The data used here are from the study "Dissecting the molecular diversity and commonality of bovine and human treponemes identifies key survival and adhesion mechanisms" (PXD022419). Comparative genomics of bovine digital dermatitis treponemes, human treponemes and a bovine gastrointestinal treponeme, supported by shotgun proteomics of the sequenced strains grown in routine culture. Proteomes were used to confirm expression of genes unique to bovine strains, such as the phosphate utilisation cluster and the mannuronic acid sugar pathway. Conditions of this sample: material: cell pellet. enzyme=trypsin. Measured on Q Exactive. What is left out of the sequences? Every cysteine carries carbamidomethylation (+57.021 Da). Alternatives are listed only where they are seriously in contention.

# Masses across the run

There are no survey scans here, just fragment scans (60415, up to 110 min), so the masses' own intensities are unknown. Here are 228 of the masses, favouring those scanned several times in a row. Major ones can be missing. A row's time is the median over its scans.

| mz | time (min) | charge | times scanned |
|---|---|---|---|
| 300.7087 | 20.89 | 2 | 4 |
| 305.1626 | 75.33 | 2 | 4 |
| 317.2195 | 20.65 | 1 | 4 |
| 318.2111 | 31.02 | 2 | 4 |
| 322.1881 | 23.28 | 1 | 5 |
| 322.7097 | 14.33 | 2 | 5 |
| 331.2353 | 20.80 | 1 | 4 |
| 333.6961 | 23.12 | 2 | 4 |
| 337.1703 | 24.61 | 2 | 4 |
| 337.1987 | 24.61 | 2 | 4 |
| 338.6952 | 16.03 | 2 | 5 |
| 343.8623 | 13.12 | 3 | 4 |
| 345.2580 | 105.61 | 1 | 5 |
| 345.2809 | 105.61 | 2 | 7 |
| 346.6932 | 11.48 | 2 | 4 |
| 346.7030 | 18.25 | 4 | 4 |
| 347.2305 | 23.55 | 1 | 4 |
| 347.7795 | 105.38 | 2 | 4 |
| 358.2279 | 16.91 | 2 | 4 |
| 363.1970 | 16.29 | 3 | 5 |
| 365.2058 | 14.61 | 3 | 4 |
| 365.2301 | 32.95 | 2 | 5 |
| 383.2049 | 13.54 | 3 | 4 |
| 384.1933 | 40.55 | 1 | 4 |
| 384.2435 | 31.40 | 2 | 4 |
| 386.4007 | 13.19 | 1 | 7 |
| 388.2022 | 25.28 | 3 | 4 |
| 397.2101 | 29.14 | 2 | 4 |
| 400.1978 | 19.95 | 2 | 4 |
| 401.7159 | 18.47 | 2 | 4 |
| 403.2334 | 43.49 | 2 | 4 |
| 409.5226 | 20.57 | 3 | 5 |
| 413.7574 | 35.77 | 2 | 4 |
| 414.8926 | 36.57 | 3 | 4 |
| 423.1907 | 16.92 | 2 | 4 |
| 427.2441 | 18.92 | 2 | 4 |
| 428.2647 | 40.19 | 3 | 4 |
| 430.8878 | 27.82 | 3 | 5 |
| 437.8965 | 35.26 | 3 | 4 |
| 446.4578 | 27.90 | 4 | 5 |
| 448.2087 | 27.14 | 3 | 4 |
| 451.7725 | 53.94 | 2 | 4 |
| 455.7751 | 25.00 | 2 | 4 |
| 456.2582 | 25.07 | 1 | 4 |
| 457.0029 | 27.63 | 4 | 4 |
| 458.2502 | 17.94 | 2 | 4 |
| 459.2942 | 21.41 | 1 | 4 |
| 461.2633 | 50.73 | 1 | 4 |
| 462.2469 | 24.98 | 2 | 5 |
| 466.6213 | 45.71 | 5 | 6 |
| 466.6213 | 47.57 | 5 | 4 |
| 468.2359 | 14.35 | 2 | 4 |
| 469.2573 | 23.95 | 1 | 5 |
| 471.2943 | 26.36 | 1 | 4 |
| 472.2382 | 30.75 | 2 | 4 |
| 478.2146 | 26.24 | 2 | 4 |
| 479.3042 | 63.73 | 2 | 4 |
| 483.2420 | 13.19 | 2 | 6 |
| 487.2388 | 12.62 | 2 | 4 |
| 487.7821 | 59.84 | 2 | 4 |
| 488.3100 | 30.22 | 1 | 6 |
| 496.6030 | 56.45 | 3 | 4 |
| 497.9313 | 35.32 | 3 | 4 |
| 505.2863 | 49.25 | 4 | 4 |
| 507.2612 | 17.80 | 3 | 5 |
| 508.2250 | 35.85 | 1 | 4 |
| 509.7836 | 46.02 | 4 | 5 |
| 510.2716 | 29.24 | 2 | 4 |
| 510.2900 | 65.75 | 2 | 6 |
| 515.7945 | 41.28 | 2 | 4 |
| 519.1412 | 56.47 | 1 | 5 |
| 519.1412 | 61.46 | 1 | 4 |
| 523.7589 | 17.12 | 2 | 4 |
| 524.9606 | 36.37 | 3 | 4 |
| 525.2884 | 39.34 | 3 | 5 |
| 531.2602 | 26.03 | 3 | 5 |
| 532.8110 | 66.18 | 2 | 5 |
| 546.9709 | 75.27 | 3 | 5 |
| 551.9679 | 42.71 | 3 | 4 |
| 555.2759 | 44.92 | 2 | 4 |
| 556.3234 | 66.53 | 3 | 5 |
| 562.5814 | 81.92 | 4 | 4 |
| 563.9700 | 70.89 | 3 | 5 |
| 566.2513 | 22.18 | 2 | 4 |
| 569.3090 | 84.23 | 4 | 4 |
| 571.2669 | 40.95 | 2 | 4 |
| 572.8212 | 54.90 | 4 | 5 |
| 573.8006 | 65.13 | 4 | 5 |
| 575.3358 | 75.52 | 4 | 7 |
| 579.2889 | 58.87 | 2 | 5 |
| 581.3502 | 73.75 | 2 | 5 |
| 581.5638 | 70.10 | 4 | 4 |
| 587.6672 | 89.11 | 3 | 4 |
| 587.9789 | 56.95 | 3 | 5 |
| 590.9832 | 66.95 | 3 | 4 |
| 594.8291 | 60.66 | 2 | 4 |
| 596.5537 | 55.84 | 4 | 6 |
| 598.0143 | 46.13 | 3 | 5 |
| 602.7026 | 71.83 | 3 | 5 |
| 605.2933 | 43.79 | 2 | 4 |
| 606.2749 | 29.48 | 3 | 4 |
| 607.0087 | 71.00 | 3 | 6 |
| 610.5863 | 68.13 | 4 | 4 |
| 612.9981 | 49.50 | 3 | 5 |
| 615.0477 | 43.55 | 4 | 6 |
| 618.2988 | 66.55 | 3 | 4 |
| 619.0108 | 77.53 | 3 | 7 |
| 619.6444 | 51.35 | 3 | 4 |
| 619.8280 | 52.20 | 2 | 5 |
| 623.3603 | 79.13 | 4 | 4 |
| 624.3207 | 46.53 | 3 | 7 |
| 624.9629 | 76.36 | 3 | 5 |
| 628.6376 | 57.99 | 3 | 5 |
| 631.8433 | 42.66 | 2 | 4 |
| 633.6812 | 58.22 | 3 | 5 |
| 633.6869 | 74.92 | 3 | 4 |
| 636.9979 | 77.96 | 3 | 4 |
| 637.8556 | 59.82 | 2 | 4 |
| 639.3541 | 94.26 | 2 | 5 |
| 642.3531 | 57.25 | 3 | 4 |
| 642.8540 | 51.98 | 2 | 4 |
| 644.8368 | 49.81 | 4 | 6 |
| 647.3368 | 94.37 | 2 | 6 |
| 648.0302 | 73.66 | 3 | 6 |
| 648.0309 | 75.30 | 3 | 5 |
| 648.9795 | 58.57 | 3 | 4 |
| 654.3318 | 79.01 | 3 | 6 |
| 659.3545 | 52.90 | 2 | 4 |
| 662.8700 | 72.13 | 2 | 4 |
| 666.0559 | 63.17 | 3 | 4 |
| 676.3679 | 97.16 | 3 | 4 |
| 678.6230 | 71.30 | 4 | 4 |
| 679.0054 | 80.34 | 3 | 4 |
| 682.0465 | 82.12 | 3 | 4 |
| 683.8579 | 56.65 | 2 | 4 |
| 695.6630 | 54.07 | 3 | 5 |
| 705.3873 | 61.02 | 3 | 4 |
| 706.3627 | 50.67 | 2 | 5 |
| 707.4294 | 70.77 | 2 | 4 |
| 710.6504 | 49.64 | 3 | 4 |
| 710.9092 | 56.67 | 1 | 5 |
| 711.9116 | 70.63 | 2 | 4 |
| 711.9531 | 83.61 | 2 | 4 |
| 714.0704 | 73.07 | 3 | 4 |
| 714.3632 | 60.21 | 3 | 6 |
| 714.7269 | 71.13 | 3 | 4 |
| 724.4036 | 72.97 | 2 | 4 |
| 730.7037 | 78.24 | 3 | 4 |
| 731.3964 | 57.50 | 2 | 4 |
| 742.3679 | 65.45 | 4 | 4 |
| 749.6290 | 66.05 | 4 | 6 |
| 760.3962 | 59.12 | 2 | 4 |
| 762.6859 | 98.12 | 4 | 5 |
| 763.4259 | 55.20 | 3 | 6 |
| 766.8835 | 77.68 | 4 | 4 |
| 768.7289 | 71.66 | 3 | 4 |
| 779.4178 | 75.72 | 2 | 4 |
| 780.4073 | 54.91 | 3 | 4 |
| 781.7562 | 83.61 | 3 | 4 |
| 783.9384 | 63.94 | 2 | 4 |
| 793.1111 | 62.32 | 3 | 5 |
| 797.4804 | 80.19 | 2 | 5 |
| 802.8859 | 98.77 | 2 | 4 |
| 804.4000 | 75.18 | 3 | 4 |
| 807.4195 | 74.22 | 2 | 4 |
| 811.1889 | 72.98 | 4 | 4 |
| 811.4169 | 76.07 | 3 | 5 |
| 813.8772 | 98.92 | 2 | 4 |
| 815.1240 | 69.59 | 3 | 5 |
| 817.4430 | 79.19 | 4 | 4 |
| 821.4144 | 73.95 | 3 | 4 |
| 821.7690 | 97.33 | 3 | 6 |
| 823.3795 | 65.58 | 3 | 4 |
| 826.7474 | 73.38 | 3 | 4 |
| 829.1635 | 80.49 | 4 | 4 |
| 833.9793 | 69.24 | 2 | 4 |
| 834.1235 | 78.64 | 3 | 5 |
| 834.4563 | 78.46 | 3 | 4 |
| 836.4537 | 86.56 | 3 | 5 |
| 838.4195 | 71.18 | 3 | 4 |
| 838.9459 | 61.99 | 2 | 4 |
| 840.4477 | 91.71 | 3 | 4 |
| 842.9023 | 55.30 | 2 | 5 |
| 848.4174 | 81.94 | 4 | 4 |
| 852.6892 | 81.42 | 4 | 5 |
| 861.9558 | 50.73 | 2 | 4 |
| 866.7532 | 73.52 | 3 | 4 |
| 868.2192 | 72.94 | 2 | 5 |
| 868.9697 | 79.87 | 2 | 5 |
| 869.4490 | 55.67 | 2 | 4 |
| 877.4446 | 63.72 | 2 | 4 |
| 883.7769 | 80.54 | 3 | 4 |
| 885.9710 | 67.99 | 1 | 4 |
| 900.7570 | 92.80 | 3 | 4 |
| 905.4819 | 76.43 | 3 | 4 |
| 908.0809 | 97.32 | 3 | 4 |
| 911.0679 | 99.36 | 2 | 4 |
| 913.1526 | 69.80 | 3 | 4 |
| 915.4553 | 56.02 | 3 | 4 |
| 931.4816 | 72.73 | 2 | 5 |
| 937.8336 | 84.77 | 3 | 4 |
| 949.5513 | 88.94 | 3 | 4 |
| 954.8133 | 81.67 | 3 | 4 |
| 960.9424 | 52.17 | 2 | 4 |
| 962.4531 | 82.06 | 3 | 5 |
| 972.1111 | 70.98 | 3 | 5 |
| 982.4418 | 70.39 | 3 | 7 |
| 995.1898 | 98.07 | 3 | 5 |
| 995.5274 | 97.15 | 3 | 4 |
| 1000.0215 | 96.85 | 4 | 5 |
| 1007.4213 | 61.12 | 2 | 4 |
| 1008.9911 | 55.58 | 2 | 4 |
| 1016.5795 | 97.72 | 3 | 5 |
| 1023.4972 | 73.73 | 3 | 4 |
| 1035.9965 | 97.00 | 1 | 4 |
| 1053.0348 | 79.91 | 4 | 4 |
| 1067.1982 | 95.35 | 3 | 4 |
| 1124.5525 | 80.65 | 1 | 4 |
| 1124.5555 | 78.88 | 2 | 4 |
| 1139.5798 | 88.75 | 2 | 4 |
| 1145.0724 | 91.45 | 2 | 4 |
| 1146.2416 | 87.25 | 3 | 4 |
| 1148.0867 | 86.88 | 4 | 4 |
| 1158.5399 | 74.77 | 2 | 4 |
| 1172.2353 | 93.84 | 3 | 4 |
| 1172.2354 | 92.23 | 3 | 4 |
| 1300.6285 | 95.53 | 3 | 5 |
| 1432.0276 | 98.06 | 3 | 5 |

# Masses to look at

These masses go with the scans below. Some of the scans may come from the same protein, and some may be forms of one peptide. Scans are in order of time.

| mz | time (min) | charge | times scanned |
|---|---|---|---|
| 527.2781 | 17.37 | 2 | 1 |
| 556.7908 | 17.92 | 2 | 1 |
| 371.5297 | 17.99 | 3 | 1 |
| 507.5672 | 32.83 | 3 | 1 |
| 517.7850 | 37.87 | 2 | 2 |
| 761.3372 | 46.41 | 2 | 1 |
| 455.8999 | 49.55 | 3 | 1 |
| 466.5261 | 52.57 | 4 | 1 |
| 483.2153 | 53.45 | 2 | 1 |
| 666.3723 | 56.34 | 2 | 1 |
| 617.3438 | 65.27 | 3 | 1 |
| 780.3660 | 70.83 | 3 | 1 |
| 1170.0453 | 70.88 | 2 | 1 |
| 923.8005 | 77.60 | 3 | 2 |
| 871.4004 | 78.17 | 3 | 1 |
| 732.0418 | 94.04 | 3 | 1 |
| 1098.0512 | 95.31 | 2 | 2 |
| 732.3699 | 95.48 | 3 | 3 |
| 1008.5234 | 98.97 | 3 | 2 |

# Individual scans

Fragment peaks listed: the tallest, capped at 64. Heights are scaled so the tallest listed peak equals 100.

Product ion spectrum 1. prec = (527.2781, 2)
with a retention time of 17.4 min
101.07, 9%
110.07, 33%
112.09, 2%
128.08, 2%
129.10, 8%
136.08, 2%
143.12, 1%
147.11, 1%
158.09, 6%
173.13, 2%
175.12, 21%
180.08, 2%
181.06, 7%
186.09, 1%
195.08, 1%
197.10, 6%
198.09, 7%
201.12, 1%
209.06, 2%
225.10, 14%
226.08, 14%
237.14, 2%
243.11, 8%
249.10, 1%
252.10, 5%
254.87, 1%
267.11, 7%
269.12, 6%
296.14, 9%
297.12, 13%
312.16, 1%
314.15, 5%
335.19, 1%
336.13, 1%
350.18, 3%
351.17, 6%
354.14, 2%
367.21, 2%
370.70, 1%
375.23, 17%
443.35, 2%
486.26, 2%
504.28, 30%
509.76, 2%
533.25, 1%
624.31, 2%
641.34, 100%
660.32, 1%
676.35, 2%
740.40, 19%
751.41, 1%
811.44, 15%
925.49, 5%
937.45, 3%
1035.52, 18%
ID: QNAVHESIR [0.99]
Protein: ABC transporter permease (FUT82_05585, A0A0B7H1P9, Treponema phagedenis)
Assignments: a(1) (101.07); Imm-H (110.07); Imm-R-NH3 (112.09); y(1)-NH3 (158.09); internal SI-CO (173.13); y(1) (175.12); internal NA (186.09); internal SI (201.12); b(2)-H2O (225.10); b(2)-NH3 (226.08); internal VH (237.14); b(2) (243.11); internal HE-H2O (249.10); internal HE (267.11); b(3)-H2O (296.14); b(3)-NH3 (297.12); b(3) (314.15); internal HES-H2O (336.13); internal HES (354.14); y(6)^2 (370.70); y(3) (375.23); y(4)-H2O (486.26); y(4) (504.28); b(5)-NH3 (533.25); y(5)-NH3 (624.31); y(5) (641.34); y(6) (740.40); y(7) (811.44); y(8) (925.49)

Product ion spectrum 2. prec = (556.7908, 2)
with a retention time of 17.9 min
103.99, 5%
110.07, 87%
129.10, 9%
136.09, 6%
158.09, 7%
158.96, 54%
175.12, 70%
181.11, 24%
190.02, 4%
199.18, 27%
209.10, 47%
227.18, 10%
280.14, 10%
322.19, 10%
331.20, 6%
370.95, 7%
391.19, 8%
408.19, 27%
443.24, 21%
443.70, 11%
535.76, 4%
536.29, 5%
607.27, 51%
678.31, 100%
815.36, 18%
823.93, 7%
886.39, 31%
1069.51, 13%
ID: ILAHASETDR [0.99]
Protein: Magnesium transporter MgtE (mgtE, A0AAE6M6E6, Treponema phagedenis)
Assignments: Imm-H (110.07); y(1)-NH3 (158.09); y(1) (175.12); internal AH-CO (181.11); a(2) (199.18); internal AH (209.10); b(2) (227.18); internal AHA (280.14); internal LAH (322.19); y(3) (391.19); y(7)^2 (408.19); y(8)^2 (443.70); y(5) (607.27); y(6) (678.31); y(7) (815.36); y(8) (886.39)

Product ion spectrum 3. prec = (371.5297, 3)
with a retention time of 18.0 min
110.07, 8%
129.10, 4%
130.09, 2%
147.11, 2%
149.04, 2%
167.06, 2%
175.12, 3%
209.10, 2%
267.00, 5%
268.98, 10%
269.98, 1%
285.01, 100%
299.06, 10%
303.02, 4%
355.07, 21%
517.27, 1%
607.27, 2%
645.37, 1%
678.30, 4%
The same neutral mass as scan 2, in a different charge state and at about the same time. Shared peaks include that scan's y(1), y(5) and y(6).
ID: ILAHASETDR [0.90]
Protein: Magnesium transporter MgtE (mgtE, A0AAE6M6E6, Treponema phagedenis)
Assignments: Imm-H (110.07); y(1) (175.12); y(5) (607.27); y(6) (678.30)

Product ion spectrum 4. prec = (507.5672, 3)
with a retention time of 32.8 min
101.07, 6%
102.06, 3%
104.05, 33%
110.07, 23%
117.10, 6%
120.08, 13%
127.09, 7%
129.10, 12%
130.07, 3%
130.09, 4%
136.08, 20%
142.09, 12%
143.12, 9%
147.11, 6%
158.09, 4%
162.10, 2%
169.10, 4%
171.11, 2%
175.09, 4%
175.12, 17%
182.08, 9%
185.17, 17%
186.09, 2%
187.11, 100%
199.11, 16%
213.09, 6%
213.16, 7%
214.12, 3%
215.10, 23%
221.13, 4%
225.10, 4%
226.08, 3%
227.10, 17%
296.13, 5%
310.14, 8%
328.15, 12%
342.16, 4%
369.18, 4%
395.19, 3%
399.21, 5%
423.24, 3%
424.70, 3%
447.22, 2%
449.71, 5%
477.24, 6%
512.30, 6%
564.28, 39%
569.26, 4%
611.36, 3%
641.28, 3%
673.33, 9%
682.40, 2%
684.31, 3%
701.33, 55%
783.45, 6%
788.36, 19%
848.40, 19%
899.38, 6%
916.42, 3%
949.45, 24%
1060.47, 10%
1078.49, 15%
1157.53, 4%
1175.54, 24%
ID: DVMPETFHSSNTR [0.99]
Protein: Aminopeptidase (FUT82_09760, A0AAE6IU81, Treponema phagedenis)
Assignments: Imm-E (102.06); Imm-M (104.05); Imm-H (110.07); Imm-F (120.08); y(1)-NH3 (158.09); y(1) (175.12); a(2) (187.11); internal PE-CO (199.11); b(2) (215.10); internal HS (225.10); internal PE (227.10); internal PET-H2O (310.14); internal PET (328.15); y(6)-H2O^2 (342.16); y(7)^2 (424.70); y(4) (477.24); y(5) (564.28); y(6)-NH3 (684.31); y(6) (701.33); y(7) (848.40); y(8) (949.45); y(9) (1078.49); y(10)-H2O (1157.53); y(10) (1175.54)
Probable second peptide in the scan: MAQNAGYTAVISHR (3+), giving y(3) (399.21); y(4) (512.30); y(5) (611.36); y(6) (682.40); y(7) (783.45)

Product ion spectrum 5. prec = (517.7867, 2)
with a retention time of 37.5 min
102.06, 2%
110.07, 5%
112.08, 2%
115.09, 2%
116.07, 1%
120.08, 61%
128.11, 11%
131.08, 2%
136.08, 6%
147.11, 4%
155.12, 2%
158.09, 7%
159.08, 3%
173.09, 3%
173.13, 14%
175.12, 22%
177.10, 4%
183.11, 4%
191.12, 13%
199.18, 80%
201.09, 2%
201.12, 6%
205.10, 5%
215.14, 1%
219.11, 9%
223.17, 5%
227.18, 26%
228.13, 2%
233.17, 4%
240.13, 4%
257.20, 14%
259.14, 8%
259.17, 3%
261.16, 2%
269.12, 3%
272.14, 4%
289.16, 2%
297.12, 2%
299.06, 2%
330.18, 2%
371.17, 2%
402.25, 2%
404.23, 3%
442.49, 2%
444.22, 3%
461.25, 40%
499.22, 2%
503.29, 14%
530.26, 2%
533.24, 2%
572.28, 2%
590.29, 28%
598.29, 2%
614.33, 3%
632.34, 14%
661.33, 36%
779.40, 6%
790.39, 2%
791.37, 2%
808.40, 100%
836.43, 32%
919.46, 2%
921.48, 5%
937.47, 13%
ID: IIFAEGGATR [0.99]
Protein: 2-C-methyl-D-erythritol 4-phosphate cytidylyltransferase (FUT82_12315, A0A0B7GS23, Treponema phagedenis)
Assignments: Imm-E (102.06); Imm-F (120.08); y(1)-NH3 (158.09); internal AT (173.09); y(1) (175.12); internal FA-CO (191.12); a(2) (199.18); internal AE (201.09); internal FA (219.11); b(2) (227.18); internal IF-CO (233.17); y(2)-NH3 (259.14); internal IF (261.16); y(3)-NH3 (330.18); y(4) (404.23); y(5)-NH3 (444.22); y(5) (461.25); y(6)-H2O (572.28); y(6) (590.29); y(7) (661.33); y(8)-H2O (790.39); y(8)-NH3 (791.37); y(8) (808.40); y(9) (921.48)
Probable second peptide in the scan: VTGFETLNR (2+), giving b(2) (201.12); y(2) (289.16); y(3) (402.25); y(4) (503.29); y(5) (632.34); y(6) (779.40); y(7) (836.43); y(8) (937.47)

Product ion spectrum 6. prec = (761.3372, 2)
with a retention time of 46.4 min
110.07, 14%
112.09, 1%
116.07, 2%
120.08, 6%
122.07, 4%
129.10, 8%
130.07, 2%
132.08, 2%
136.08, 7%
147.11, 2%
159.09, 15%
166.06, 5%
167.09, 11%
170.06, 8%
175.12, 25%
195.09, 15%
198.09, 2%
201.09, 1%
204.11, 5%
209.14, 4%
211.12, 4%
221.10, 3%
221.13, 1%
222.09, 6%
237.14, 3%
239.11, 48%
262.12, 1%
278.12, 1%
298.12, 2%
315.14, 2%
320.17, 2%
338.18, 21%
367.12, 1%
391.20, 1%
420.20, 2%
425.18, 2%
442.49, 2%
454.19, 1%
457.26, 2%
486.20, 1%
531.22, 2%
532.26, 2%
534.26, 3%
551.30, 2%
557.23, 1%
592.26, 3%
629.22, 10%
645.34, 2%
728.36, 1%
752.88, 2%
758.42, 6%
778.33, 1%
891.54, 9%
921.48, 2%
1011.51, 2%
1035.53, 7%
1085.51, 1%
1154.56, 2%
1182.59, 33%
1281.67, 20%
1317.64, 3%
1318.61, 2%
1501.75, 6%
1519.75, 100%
ID: WQVENSWGDESGK [0.90]
Protein: Aminopeptidase (FUT82_09760, A0AAE6IU81, Treponema phagedenis)
Assignments: y(1)-H2O (129.10); y(1) (147.11); Imm-W (159.09); b(2)-NH3 (298.12); b(2) (315.14); y(4) (420.20); y(6) (592.26); y(7) (778.33)

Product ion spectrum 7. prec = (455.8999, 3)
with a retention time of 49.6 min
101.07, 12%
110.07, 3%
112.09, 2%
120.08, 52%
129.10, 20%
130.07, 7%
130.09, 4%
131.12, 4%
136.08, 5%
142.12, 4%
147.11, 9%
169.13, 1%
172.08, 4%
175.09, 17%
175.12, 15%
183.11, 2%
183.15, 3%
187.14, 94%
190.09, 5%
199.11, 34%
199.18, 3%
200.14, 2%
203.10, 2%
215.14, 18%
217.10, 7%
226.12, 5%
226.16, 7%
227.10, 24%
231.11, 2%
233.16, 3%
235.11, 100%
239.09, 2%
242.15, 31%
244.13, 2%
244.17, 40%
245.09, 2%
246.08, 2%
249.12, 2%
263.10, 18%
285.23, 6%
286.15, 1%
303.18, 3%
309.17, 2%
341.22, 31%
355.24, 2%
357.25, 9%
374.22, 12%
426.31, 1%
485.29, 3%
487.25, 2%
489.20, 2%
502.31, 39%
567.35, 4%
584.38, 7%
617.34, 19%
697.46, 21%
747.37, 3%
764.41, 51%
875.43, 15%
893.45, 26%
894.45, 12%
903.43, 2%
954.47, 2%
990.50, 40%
ID: DFLPEFDKAQR [0.99]
Protein: Aminopeptidase (FUT82_09760, A0AAE6IU81, Treponema phagedenis)
Assignments: Imm-Q (101.07); Imm-R-NH3 (112.09); Imm-F (120.08); y(1) (175.12); internal PE-CO (199.11); internal KA (200.14); internal PE (227.10); a(2) (235.11); internal DK (244.13); b(2)-H2O (245.09); b(2) (263.10); y(2)-NH3 (286.15); y(2) (303.18); y(5)^2 (309.17); y(3) (374.22); y(4)-NH3 (485.29); y(8)-NH3^2 (487.25); internal PEFD (489.20); y(4) (502.31); y(5) (617.34); y(6)-NH3 (747.37); y(6) (764.41); y(7)-H2O (875.43); y(7) (893.45); y(8) (990.50)

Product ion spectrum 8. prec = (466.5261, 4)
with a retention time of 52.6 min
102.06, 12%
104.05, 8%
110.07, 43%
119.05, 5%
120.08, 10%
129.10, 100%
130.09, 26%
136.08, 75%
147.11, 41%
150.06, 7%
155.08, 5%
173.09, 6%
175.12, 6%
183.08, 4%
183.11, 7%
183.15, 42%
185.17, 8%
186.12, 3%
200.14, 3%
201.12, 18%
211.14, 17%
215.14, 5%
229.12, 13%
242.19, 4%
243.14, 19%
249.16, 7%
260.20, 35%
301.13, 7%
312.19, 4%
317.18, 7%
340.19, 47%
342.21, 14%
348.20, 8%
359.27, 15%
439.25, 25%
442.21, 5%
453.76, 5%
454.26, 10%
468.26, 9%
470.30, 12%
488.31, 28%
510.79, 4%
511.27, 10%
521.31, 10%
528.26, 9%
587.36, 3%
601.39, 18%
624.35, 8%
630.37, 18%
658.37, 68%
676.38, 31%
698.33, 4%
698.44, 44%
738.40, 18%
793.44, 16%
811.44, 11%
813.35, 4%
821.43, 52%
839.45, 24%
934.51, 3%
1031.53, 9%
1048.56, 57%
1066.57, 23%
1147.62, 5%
ID: EAKPIHYINVPIEVLK [0.99]
Protein: Aminopeptidase (FUT82_09760, A0AAE6IU81, Treponema phagedenis)
Assignments: a(1) (102.06); Imm-H (110.07); y(1)-H2O (129.10); y(1)-NH3 (130.09); Imm-Y (136.08); y(1) (147.11); a(2) (173.09); b(2)-H2O (183.08); internal PI-CO (183.15); internal AK (200.14); internal EV-CO (201.12); internal PI (211.14); internal IE-CO (215.14); internal EV (229.12); y(2)-H2O (242.19); internal IE (243.14); y(2) (260.20); internal HY (301.13); internal PIE (340.19); internal IEV (342.21); internal PIH (348.20); y(3) (359.27); internal VPIE (439.25); y(4)-H2O (470.30); y(4) (488.31); b(5)-H2O (521.31); internal HYIN (528.26); y(5) (601.39); internal PIHYI (624.35); b(6)-H2O (658.37); b(6) (676.38); y(6) (698.44); internal PIHYIN (738.40); b(14)-H2O^2 (793.44); a(7) (811.44); b(7)-H2O (821.43); b(7) (839.45); b(9)-H2O (1048.56); b(9) (1066.57); b(10)-H2O (1147.62)

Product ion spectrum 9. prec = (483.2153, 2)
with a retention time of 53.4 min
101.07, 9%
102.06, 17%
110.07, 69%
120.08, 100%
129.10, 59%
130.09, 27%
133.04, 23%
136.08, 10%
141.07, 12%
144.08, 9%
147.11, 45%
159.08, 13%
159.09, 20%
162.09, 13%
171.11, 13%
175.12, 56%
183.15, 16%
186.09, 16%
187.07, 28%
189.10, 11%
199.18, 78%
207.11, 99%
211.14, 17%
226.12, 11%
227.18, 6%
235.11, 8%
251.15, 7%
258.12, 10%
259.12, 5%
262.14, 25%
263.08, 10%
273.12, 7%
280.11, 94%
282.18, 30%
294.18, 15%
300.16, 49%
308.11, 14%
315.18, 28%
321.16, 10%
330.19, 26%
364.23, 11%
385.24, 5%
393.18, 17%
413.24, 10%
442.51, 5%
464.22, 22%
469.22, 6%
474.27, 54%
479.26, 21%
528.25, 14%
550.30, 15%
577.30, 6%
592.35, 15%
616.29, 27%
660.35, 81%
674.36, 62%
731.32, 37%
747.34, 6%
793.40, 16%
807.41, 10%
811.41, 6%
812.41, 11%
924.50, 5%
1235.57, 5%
ID: SFDFMYR [0.98]
Protein: Aminopeptidase (FUT82_09760, A0AAE6IU81, Treponema phagedenis)
Assignments: Imm-F (120.08); Imm-Y (136.08); y(1) (175.12); a(2) (207.11); b(2) (235.11); y(2)-NH3 (321.16); y(3) (469.22); y(4) (616.29); y(5) (731.32)
Probable second peptide in the scan: IIGELIHPIAMDK (3+), giving y(1) (147.11); b(2) (227.18); y(2) (262.14); y(3) (393.18); b(4) (413.24); y(4) (464.22); y(5) (577.30); y(6) (674.36); y(7) (811.41); y(8) (924.50)

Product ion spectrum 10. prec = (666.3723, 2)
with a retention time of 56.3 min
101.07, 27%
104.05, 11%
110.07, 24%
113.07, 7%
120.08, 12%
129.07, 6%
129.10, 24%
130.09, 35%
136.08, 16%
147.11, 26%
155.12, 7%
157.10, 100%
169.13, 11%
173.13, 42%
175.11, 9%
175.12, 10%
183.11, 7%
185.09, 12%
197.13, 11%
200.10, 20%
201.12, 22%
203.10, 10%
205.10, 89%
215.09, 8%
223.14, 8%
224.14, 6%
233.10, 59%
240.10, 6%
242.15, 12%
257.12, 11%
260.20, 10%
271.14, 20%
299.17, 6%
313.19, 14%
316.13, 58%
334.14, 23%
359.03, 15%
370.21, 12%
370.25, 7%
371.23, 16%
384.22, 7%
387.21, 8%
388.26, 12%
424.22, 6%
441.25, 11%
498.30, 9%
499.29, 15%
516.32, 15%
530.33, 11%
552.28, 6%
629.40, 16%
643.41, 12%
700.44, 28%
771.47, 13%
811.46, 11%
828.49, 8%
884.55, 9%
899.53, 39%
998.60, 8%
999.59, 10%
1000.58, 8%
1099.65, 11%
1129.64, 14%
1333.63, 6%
ID: TMTVAQALQQIK [0.99]
Protein: Magnesium transporter MgtE (mgtE, A0AAE6M6E6, Treponema phagedenis)
Assignments: Imm-M (104.05); y(1)-H2O (129.10); y(1)-NH3 (130.09); y(1) (147.11); internal TV-CO (173.13); internal TV-H2O (183.11); internal AQ (200.10); internal TV (201.12); a(2) (205.10); b(2)-H2O (215.09); b(2) (233.10); internal LQ (242.15); internal QQ (257.12); y(2) (260.20); internal AQA (271.14); internal VAQ (299.17); internal QAL (313.19); b(3)-H2O (316.13); b(3) (334.14); internal LQQ (370.21); y(3)-H2O (370.25); y(3)-NH3 (371.23); internal AQAL (384.22); y(3) (388.26); internal QALQ (441.25); y(4)-H2O (498.30); y(4)-NH3 (499.29); y(4) (516.32); y(5) (629.40); y(6) (700.44); y(7)-NH3 (811.46); y(7) (828.49); y(8) (899.53); y(9) (998.60); y(10) (1099.65)
Probable second peptide in the scan: TTEDLQILIER (2+), giving b(2) (203.10); y(4) (530.33); y(5) (643.41); y(6) (771.47); y(8) (999.59)

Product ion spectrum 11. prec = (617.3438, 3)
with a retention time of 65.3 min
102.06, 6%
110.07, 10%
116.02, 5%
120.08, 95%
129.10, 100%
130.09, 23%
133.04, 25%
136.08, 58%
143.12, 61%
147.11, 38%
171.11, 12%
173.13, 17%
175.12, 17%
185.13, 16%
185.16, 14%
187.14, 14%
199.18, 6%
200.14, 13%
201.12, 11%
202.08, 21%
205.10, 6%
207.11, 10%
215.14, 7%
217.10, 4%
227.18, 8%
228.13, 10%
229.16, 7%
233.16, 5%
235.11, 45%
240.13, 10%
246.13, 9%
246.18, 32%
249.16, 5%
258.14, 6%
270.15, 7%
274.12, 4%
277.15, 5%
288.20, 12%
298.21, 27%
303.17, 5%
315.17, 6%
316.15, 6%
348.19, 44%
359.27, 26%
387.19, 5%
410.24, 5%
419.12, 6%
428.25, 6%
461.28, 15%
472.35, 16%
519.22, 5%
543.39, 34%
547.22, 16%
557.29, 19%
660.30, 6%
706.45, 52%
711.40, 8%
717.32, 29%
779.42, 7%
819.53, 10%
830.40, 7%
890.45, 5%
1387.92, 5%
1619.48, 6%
ID: GIKEECLSNIYAILVK [0.99]
Protein: Aminopeptidase (FUT82_09760, A0AAE6IU81, Treponema phagedenis)
Assignments: Imm-E (102.06); y(1)-H2O (129.10); y(1)-NH3 (130.09); Imm-C(cam) (133.04); Imm-Y (136.08); a(2) (143.12); y(1) (147.11); b(2) (171.11); y(2)-NH3 (229.16); y(2) (246.18); b(5)-H2O^2 (270.15); internal AIL (298.21); internal LSN (315.17); internal IYA (348.19); y(3) (359.27); b(4)-H2O (410.24); internal EEC (419.12); b(4) (428.25); internal IYAI (461.28); y(4) (472.35); y(5) (543.39); internal KEEC (547.22); b(5) (557.29); y(6) (706.45); b(6) (717.32); y(7) (819.53); b(7) (830.40)

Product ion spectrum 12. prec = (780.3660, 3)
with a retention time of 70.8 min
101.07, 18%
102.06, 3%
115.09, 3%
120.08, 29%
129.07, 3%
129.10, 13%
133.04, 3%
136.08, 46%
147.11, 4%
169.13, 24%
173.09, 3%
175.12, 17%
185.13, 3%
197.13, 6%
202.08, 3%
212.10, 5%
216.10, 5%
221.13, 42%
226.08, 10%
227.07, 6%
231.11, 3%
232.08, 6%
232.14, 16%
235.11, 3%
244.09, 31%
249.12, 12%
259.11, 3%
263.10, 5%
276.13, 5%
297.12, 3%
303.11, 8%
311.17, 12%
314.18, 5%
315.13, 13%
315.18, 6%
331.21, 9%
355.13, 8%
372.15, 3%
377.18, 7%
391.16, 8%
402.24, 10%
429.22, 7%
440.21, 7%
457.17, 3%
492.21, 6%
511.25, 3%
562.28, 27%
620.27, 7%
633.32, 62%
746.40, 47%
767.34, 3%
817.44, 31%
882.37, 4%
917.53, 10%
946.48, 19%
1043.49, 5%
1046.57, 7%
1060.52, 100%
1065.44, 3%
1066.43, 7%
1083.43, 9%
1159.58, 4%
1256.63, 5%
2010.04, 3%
ID: TFQDQFDSNPVNEAIACAVGR [0.99]
Protein: Aminopeptidase (FUT82_09760, A0AAE6IU81, Treponema phagedenis)
Assignments: Imm-Q (101.07); Imm-E (102.06); Imm-F (120.08); Imm-C(cam) (133.04); internal PV-CO (169.13); y(1) (175.12); internal AI (185.13); internal PV (197.13); internal SN (202.08); internal NP (212.10); internal QD-CO (216.10); a(2) (221.13); b(2)-H2O (231.11); internal AC (232.08); y(2) (232.14); internal FD-CO (235.11); internal QD (244.09); b(2) (249.12); internal FD (263.10); internal FQ (276.13); internal NEA-H2O (297.12); internal ACA (303.11); internal NPV (311.17); y(3)-NH3 (314.18); internal NEA (315.13); y(3) (331.21); internal QDQ (372.15); b(3) (377.18); internal FQD (391.16); y(4) (402.24); internal PVNE (440.21); b(4) (492.21); internal PVNEA (511.25); y(5) (562.28); b(5) (620.27); y(6) (633.32); y(7) (746.40); b(6) (767.34); y(8) (817.44); b(7) (882.37); y(9) (946.48); y(10) (1060.52); b(9)-H2O (1065.44); y(12) (1256.63)

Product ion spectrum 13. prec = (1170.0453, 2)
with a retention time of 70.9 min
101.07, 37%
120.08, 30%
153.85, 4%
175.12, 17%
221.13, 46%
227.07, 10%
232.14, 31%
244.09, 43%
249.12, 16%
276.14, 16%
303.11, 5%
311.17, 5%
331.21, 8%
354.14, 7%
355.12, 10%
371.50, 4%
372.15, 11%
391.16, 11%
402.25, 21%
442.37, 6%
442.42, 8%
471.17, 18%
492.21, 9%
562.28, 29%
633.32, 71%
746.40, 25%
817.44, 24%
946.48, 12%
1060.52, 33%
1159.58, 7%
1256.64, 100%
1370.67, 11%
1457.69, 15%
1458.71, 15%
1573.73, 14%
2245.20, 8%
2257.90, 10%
The same neutral mass as scan 12, at another charge and at about the same time. The peaks in common include scan 12's y(4), y(5), y(6), y(7), y(8), y(9), y(10) and y(12).
ID: TFQDQFDSNPVNEAIACAVGR [0.99]
Protein: Aminopeptidase (FUT82_09760, A0AAE6IU81, Treponema phagedenis)
Assignments: Imm-Q (101.07); Imm-F (120.08); y(1) (175.12); a(2) (221.13); y(2) (232.14); internal QD (244.09); b(2) (249.12); internal FQ (276.14); internal ACA (303.11); internal NPV (311.17); y(3) (331.21); internal QDQ (372.15); internal FQD (391.16); y(4) (402.25); b(4) (492.21); y(5) (562.28); y(6) (633.32); y(7) (746.40); y(8) (817.44); y(9) (946.48); y(10) (1060.52); y(11) (1159.58); y(12) (1256.64); y(13) (1370.67); y(14) (1457.69)

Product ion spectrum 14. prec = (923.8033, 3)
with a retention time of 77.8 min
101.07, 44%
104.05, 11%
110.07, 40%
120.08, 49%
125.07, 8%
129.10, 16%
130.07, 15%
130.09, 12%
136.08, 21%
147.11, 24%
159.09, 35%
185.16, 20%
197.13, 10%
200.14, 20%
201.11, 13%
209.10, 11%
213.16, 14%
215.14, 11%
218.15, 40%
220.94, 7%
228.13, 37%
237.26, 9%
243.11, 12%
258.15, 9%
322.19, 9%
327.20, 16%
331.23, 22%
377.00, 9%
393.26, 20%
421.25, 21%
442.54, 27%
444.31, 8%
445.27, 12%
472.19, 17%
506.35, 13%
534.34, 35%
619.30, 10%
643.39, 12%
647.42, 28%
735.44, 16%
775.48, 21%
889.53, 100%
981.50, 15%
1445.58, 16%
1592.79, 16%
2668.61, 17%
ID: LVAHLLQNPMQDGGQWDMFSGLLAK [0.99]
Protein: Aminopeptidase (FUT82_09760, A0AAE6IU81, Treponema phagedenis)
Assignments: Imm-Q (101.07); Imm-M (104.05); Imm-H (110.07); Imm-F (120.08); y(1)-H2O (129.10); y(1)-NH3 (130.09); y(1) (147.11); Imm-W (159.09); a(2) (185.16); y(2)-H2O (200.14); internal AH (209.10); b(2) (213.16); y(2) (218.15); internal QN (243.11); internal AHL (322.19); y(3) (331.23); a(4) (393.26); b(4) (421.25); y(4) (444.31); b(8)^2 (445.27); internal PMQD (472.19); b(5) (534.34); b(6) (647.42); y(7) (735.44); b(7) (775.48); b(8) (889.53); y(9) (981.50)

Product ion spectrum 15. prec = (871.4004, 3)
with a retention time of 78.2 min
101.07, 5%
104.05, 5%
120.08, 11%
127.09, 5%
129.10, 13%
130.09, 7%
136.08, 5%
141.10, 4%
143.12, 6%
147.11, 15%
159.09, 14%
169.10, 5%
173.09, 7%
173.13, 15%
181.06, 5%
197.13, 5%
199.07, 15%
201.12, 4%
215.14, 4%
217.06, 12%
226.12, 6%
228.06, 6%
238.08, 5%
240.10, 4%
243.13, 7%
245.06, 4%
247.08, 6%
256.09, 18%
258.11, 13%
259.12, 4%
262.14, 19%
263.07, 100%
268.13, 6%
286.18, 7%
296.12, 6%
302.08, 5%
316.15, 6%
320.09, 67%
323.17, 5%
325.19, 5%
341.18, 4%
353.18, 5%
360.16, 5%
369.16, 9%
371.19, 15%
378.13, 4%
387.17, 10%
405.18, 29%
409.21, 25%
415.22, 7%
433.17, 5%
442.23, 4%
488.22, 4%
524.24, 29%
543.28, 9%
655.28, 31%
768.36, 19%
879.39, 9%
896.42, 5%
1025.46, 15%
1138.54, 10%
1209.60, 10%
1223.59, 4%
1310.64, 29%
ID: SIDYWQDNPAGAAPAWTNWFSSK [0.60]
Protein: ABC transporter permease (FUT82_05585, A0A0B7H1P9, Treponema phagedenis), if the peptide is right
Assignments: Imm-Q (101.07); Imm-F (120.08); y(1)-H2O (129.10); y(1)-NH3 (130.09); Imm-Y (136.08); y(1) (147.11); Imm-W (159.09); a(2) (173.13); b(2) (201.12); b(3) (316.15); y(6) (768.36); y(10) (1223.59)
Probable second peptide in the scan: M[+15.9949]DGITALEQIMDFDK (2+), giving y(2) (262.14); b(2) (263.07); b(3) (320.09); y(3) (409.21); b(4) (433.17); y(4) (524.24); y(5) (655.28); y(7) (896.42); y(8) (1025.46); y(9) (1138.54); y(11) (1310.64)

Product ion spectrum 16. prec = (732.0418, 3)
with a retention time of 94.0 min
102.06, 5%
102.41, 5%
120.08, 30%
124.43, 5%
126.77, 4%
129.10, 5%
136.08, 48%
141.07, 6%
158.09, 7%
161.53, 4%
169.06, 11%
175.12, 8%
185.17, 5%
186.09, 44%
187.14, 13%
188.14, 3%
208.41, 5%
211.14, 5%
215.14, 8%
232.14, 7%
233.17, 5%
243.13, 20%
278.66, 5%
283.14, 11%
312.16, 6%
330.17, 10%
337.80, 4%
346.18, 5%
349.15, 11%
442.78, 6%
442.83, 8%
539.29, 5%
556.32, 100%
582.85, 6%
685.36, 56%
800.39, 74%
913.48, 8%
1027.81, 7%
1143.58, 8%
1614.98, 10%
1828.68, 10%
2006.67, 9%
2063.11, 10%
ID: ANYFLESILETLDEPLNGR [0.99]
Protein: Aminopeptidase (FUT82_09760, A0AAE6IU81, Treponema phagedenis)
Assignments: Imm-E (102.06); Imm-F (120.08); Imm-Y (136.08); a(2) (158.09); b(2)-NH3 (169.06); y(1) (175.12); b(2) (186.09); internal TL-CO (187.14); internal PL (211.14); internal TL (215.14); y(2) (232.14); internal LE (243.13); internal LES-H2O (312.16); internal LES (330.17); y(3) (346.18); b(3) (349.15); y(5) (556.32); y(6) (685.36); y(7) (800.39); y(8) (913.48)

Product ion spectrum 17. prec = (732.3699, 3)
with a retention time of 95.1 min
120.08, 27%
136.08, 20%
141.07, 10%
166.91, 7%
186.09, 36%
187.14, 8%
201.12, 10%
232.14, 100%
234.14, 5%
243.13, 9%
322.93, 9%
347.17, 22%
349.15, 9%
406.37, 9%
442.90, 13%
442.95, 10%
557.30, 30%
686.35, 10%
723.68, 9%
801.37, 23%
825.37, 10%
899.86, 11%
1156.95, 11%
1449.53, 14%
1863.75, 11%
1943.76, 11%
Relative to scan 16, this peptide measures about 0.98 Da heavier. The peaks in common include that scan's b(2), b(3) and y(2). Moved by the same mass: that scan's y(3) to 347.17, y(5) to 557.30, y(6) to 686.35, y(7) to 801.37.
ID: ANYFLESILETLDEPLN[+0.9840]GR [0.90]
Protein: Aminopeptidase (FUT82_09760, A0AAE6IU81, Treponema phagedenis)
Assignments: Imm-F (120.08); Imm-Y (136.08); b(2) (186.09); internal SI (201.12); y(2) (232.14); internal LE (243.13); y(3) (347.17); b(3) (349.15); y(5) (557.30); y(6) (686.35); y(7) (801.37); b(7) (825.37)

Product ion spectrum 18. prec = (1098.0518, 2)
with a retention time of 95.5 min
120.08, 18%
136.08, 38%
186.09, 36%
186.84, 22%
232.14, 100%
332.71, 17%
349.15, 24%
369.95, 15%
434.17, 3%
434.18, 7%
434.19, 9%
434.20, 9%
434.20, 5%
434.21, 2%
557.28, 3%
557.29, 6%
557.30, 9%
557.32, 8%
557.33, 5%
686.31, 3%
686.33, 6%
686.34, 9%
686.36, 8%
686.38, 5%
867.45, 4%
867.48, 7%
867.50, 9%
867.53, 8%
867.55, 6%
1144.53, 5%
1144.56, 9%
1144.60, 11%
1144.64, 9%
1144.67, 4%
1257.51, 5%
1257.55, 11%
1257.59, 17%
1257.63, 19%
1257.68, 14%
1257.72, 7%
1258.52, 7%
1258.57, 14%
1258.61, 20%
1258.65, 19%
The same neutral mass as scan 17, in a different charge state and at about the same time. Shared peaks include scan 17's b(2), b(3), y(2), y(5) and y(6).
ID: ANYFLESILETLDEPLN[+0.9840]GR [0.70]
Protein: Aminopeptidase (FUT82_09760, A0AAE6IU81, Treponema phagedenis), if the peptide is right
Assignments: Imm-F (120.08); Imm-Y (136.08); b(2) (186.09); y(2) (232.14); b(3) (349.15); y(5) (557.30); y(6) (686.34); y(10) (1144.56); y(11) (1257.63)

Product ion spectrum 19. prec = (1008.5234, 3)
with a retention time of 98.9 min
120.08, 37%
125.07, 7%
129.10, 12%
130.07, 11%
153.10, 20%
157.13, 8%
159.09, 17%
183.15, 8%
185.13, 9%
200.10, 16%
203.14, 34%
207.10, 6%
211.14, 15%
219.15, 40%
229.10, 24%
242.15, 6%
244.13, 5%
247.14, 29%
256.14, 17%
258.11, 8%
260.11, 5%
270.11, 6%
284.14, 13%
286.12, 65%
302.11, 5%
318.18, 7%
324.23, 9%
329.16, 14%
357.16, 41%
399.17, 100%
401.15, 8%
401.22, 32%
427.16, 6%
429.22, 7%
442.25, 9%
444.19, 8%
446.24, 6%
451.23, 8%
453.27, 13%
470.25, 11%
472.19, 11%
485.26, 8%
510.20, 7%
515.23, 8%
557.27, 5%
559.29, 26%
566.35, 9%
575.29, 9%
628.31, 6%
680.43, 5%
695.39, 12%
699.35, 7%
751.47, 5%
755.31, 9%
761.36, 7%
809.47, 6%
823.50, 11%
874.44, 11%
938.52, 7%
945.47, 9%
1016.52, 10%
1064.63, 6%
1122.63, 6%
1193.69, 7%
ID: FVAQEWLAALDKPLIELEPWDPMGALA [0.90]
Protein: Aminopeptidase (FUT82_09760, A0AAE6IU81, Treponema phagedenis)
Assignments: Imm-F (120.08); Imm-W (159.09); y(2)-H2O (185.13); y(2) (203.14); a(2) (219.15); internal GAL (242.15); b(2) (247.14); internal MGA (260.11); internal PMG (286.12); b(3) (318.18); internal PLI (324.23); internal PMGA (357.16); internal PWD (399.17); b(4)-NH3 (429.22); internal WLAA (442.25); internal QEW (444.19); b(4) (446.24); internal PLIE (453.27); internal PMGAL (470.25); internal IELE (485.26); internal AQEW (515.23); b(5)-H2O (557.27); y(6) (559.29); b(5) (575.29); internal PLIELE (695.39); b(6) (761.36); b(7) (874.44); b(9) (1016.52)

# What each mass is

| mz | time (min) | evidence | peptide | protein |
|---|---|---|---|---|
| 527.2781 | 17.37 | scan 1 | QNAVHESIR | ABC transporter permease (A0A0B7H1P9) |
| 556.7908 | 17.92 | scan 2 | ILAHASETDR | mgtE |
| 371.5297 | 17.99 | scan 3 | ILAHASETDR | mgtE |
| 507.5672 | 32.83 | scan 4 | DVMPETFHSSNTR | Aminopeptidase (A0AAE6IU81) |
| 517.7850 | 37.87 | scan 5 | IIFAEGGATR | 2-C-methyl-D-erythritol 4-phosphate cytidylyltransferase (A0A0B7GS23) |
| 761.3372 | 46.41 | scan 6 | WQVENSWGDESGK | Aminopeptidase (A0AAE6IU81) |
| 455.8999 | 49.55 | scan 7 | DFLPEFDKAQR | Aminopeptidase (A0AAE6IU81) |
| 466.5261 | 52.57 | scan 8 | EAKPIHYINVPIEVLK | Aminopeptidase (A0AAE6IU81) |
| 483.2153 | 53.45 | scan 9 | SFDFMYR | Aminopeptidase (A0AAE6IU81) |
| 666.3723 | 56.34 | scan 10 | TMTVAQALQQIK | mgtE |
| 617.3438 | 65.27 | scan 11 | GIKEECLSNIYAILVK | Aminopeptidase (A0AAE6IU81) |
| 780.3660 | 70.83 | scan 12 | TFQDQFDSNPVNEAIACAVGR | Aminopeptidase (A0AAE6IU81) |
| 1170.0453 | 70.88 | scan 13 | TFQDQFDSNPVNEAIACAVGR | Aminopeptidase (A0AAE6IU81) |
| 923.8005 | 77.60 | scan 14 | LVAHLLQNPMQDGGQWDMFSGLLAK | Aminopeptidase (A0AAE6IU81) |
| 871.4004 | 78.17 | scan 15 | SIDYWQDNPAGAAPAWTNWFSSK (uncertain) | ABC transporter permease (A0A0B7H1P9), if the peptide is right |
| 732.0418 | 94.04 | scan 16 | ANYFLESILETLDEPLNGR | Aminopeptidase (A0AAE6IU81) |
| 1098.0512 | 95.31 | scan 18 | ANYFLESILETLDEPLN[+0.9840]GR (uncertain) | Aminopeptidase (A0AAE6IU81), if the peptide is right |
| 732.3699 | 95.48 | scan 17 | ANYFLESILETLDEPLN[+0.9840]GR | Aminopeptidase (A0AAE6IU81) |
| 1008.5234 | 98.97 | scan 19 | FVAQEWLAALDKPLIELEPWDPMGALA | Aminopeptidase (A0AAE6IU81) |

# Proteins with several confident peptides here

- Scans 2, 3 and 10: 2 peptides of Magnesium transporter MgtE (mgtE, A0AAE6M6E6, Treponema phagedenis). These scans cover residues 109-118 and 146-157 of its 448 residues.
- Scans 4, 6, 7, 8, 9, 11, 12, 13, 14, 16, 17 and 19: 10 peptides of Aminopeptidase (FUT82_09760, A0AAE6IU81, Treponema phagedenis). These scans cover residues 10-30, 106-149, 156-168, 200-215, 223-229, 285-300, 342-352, 380-392 and 416-442 of its 445 residues. Scan 18 may belong here too.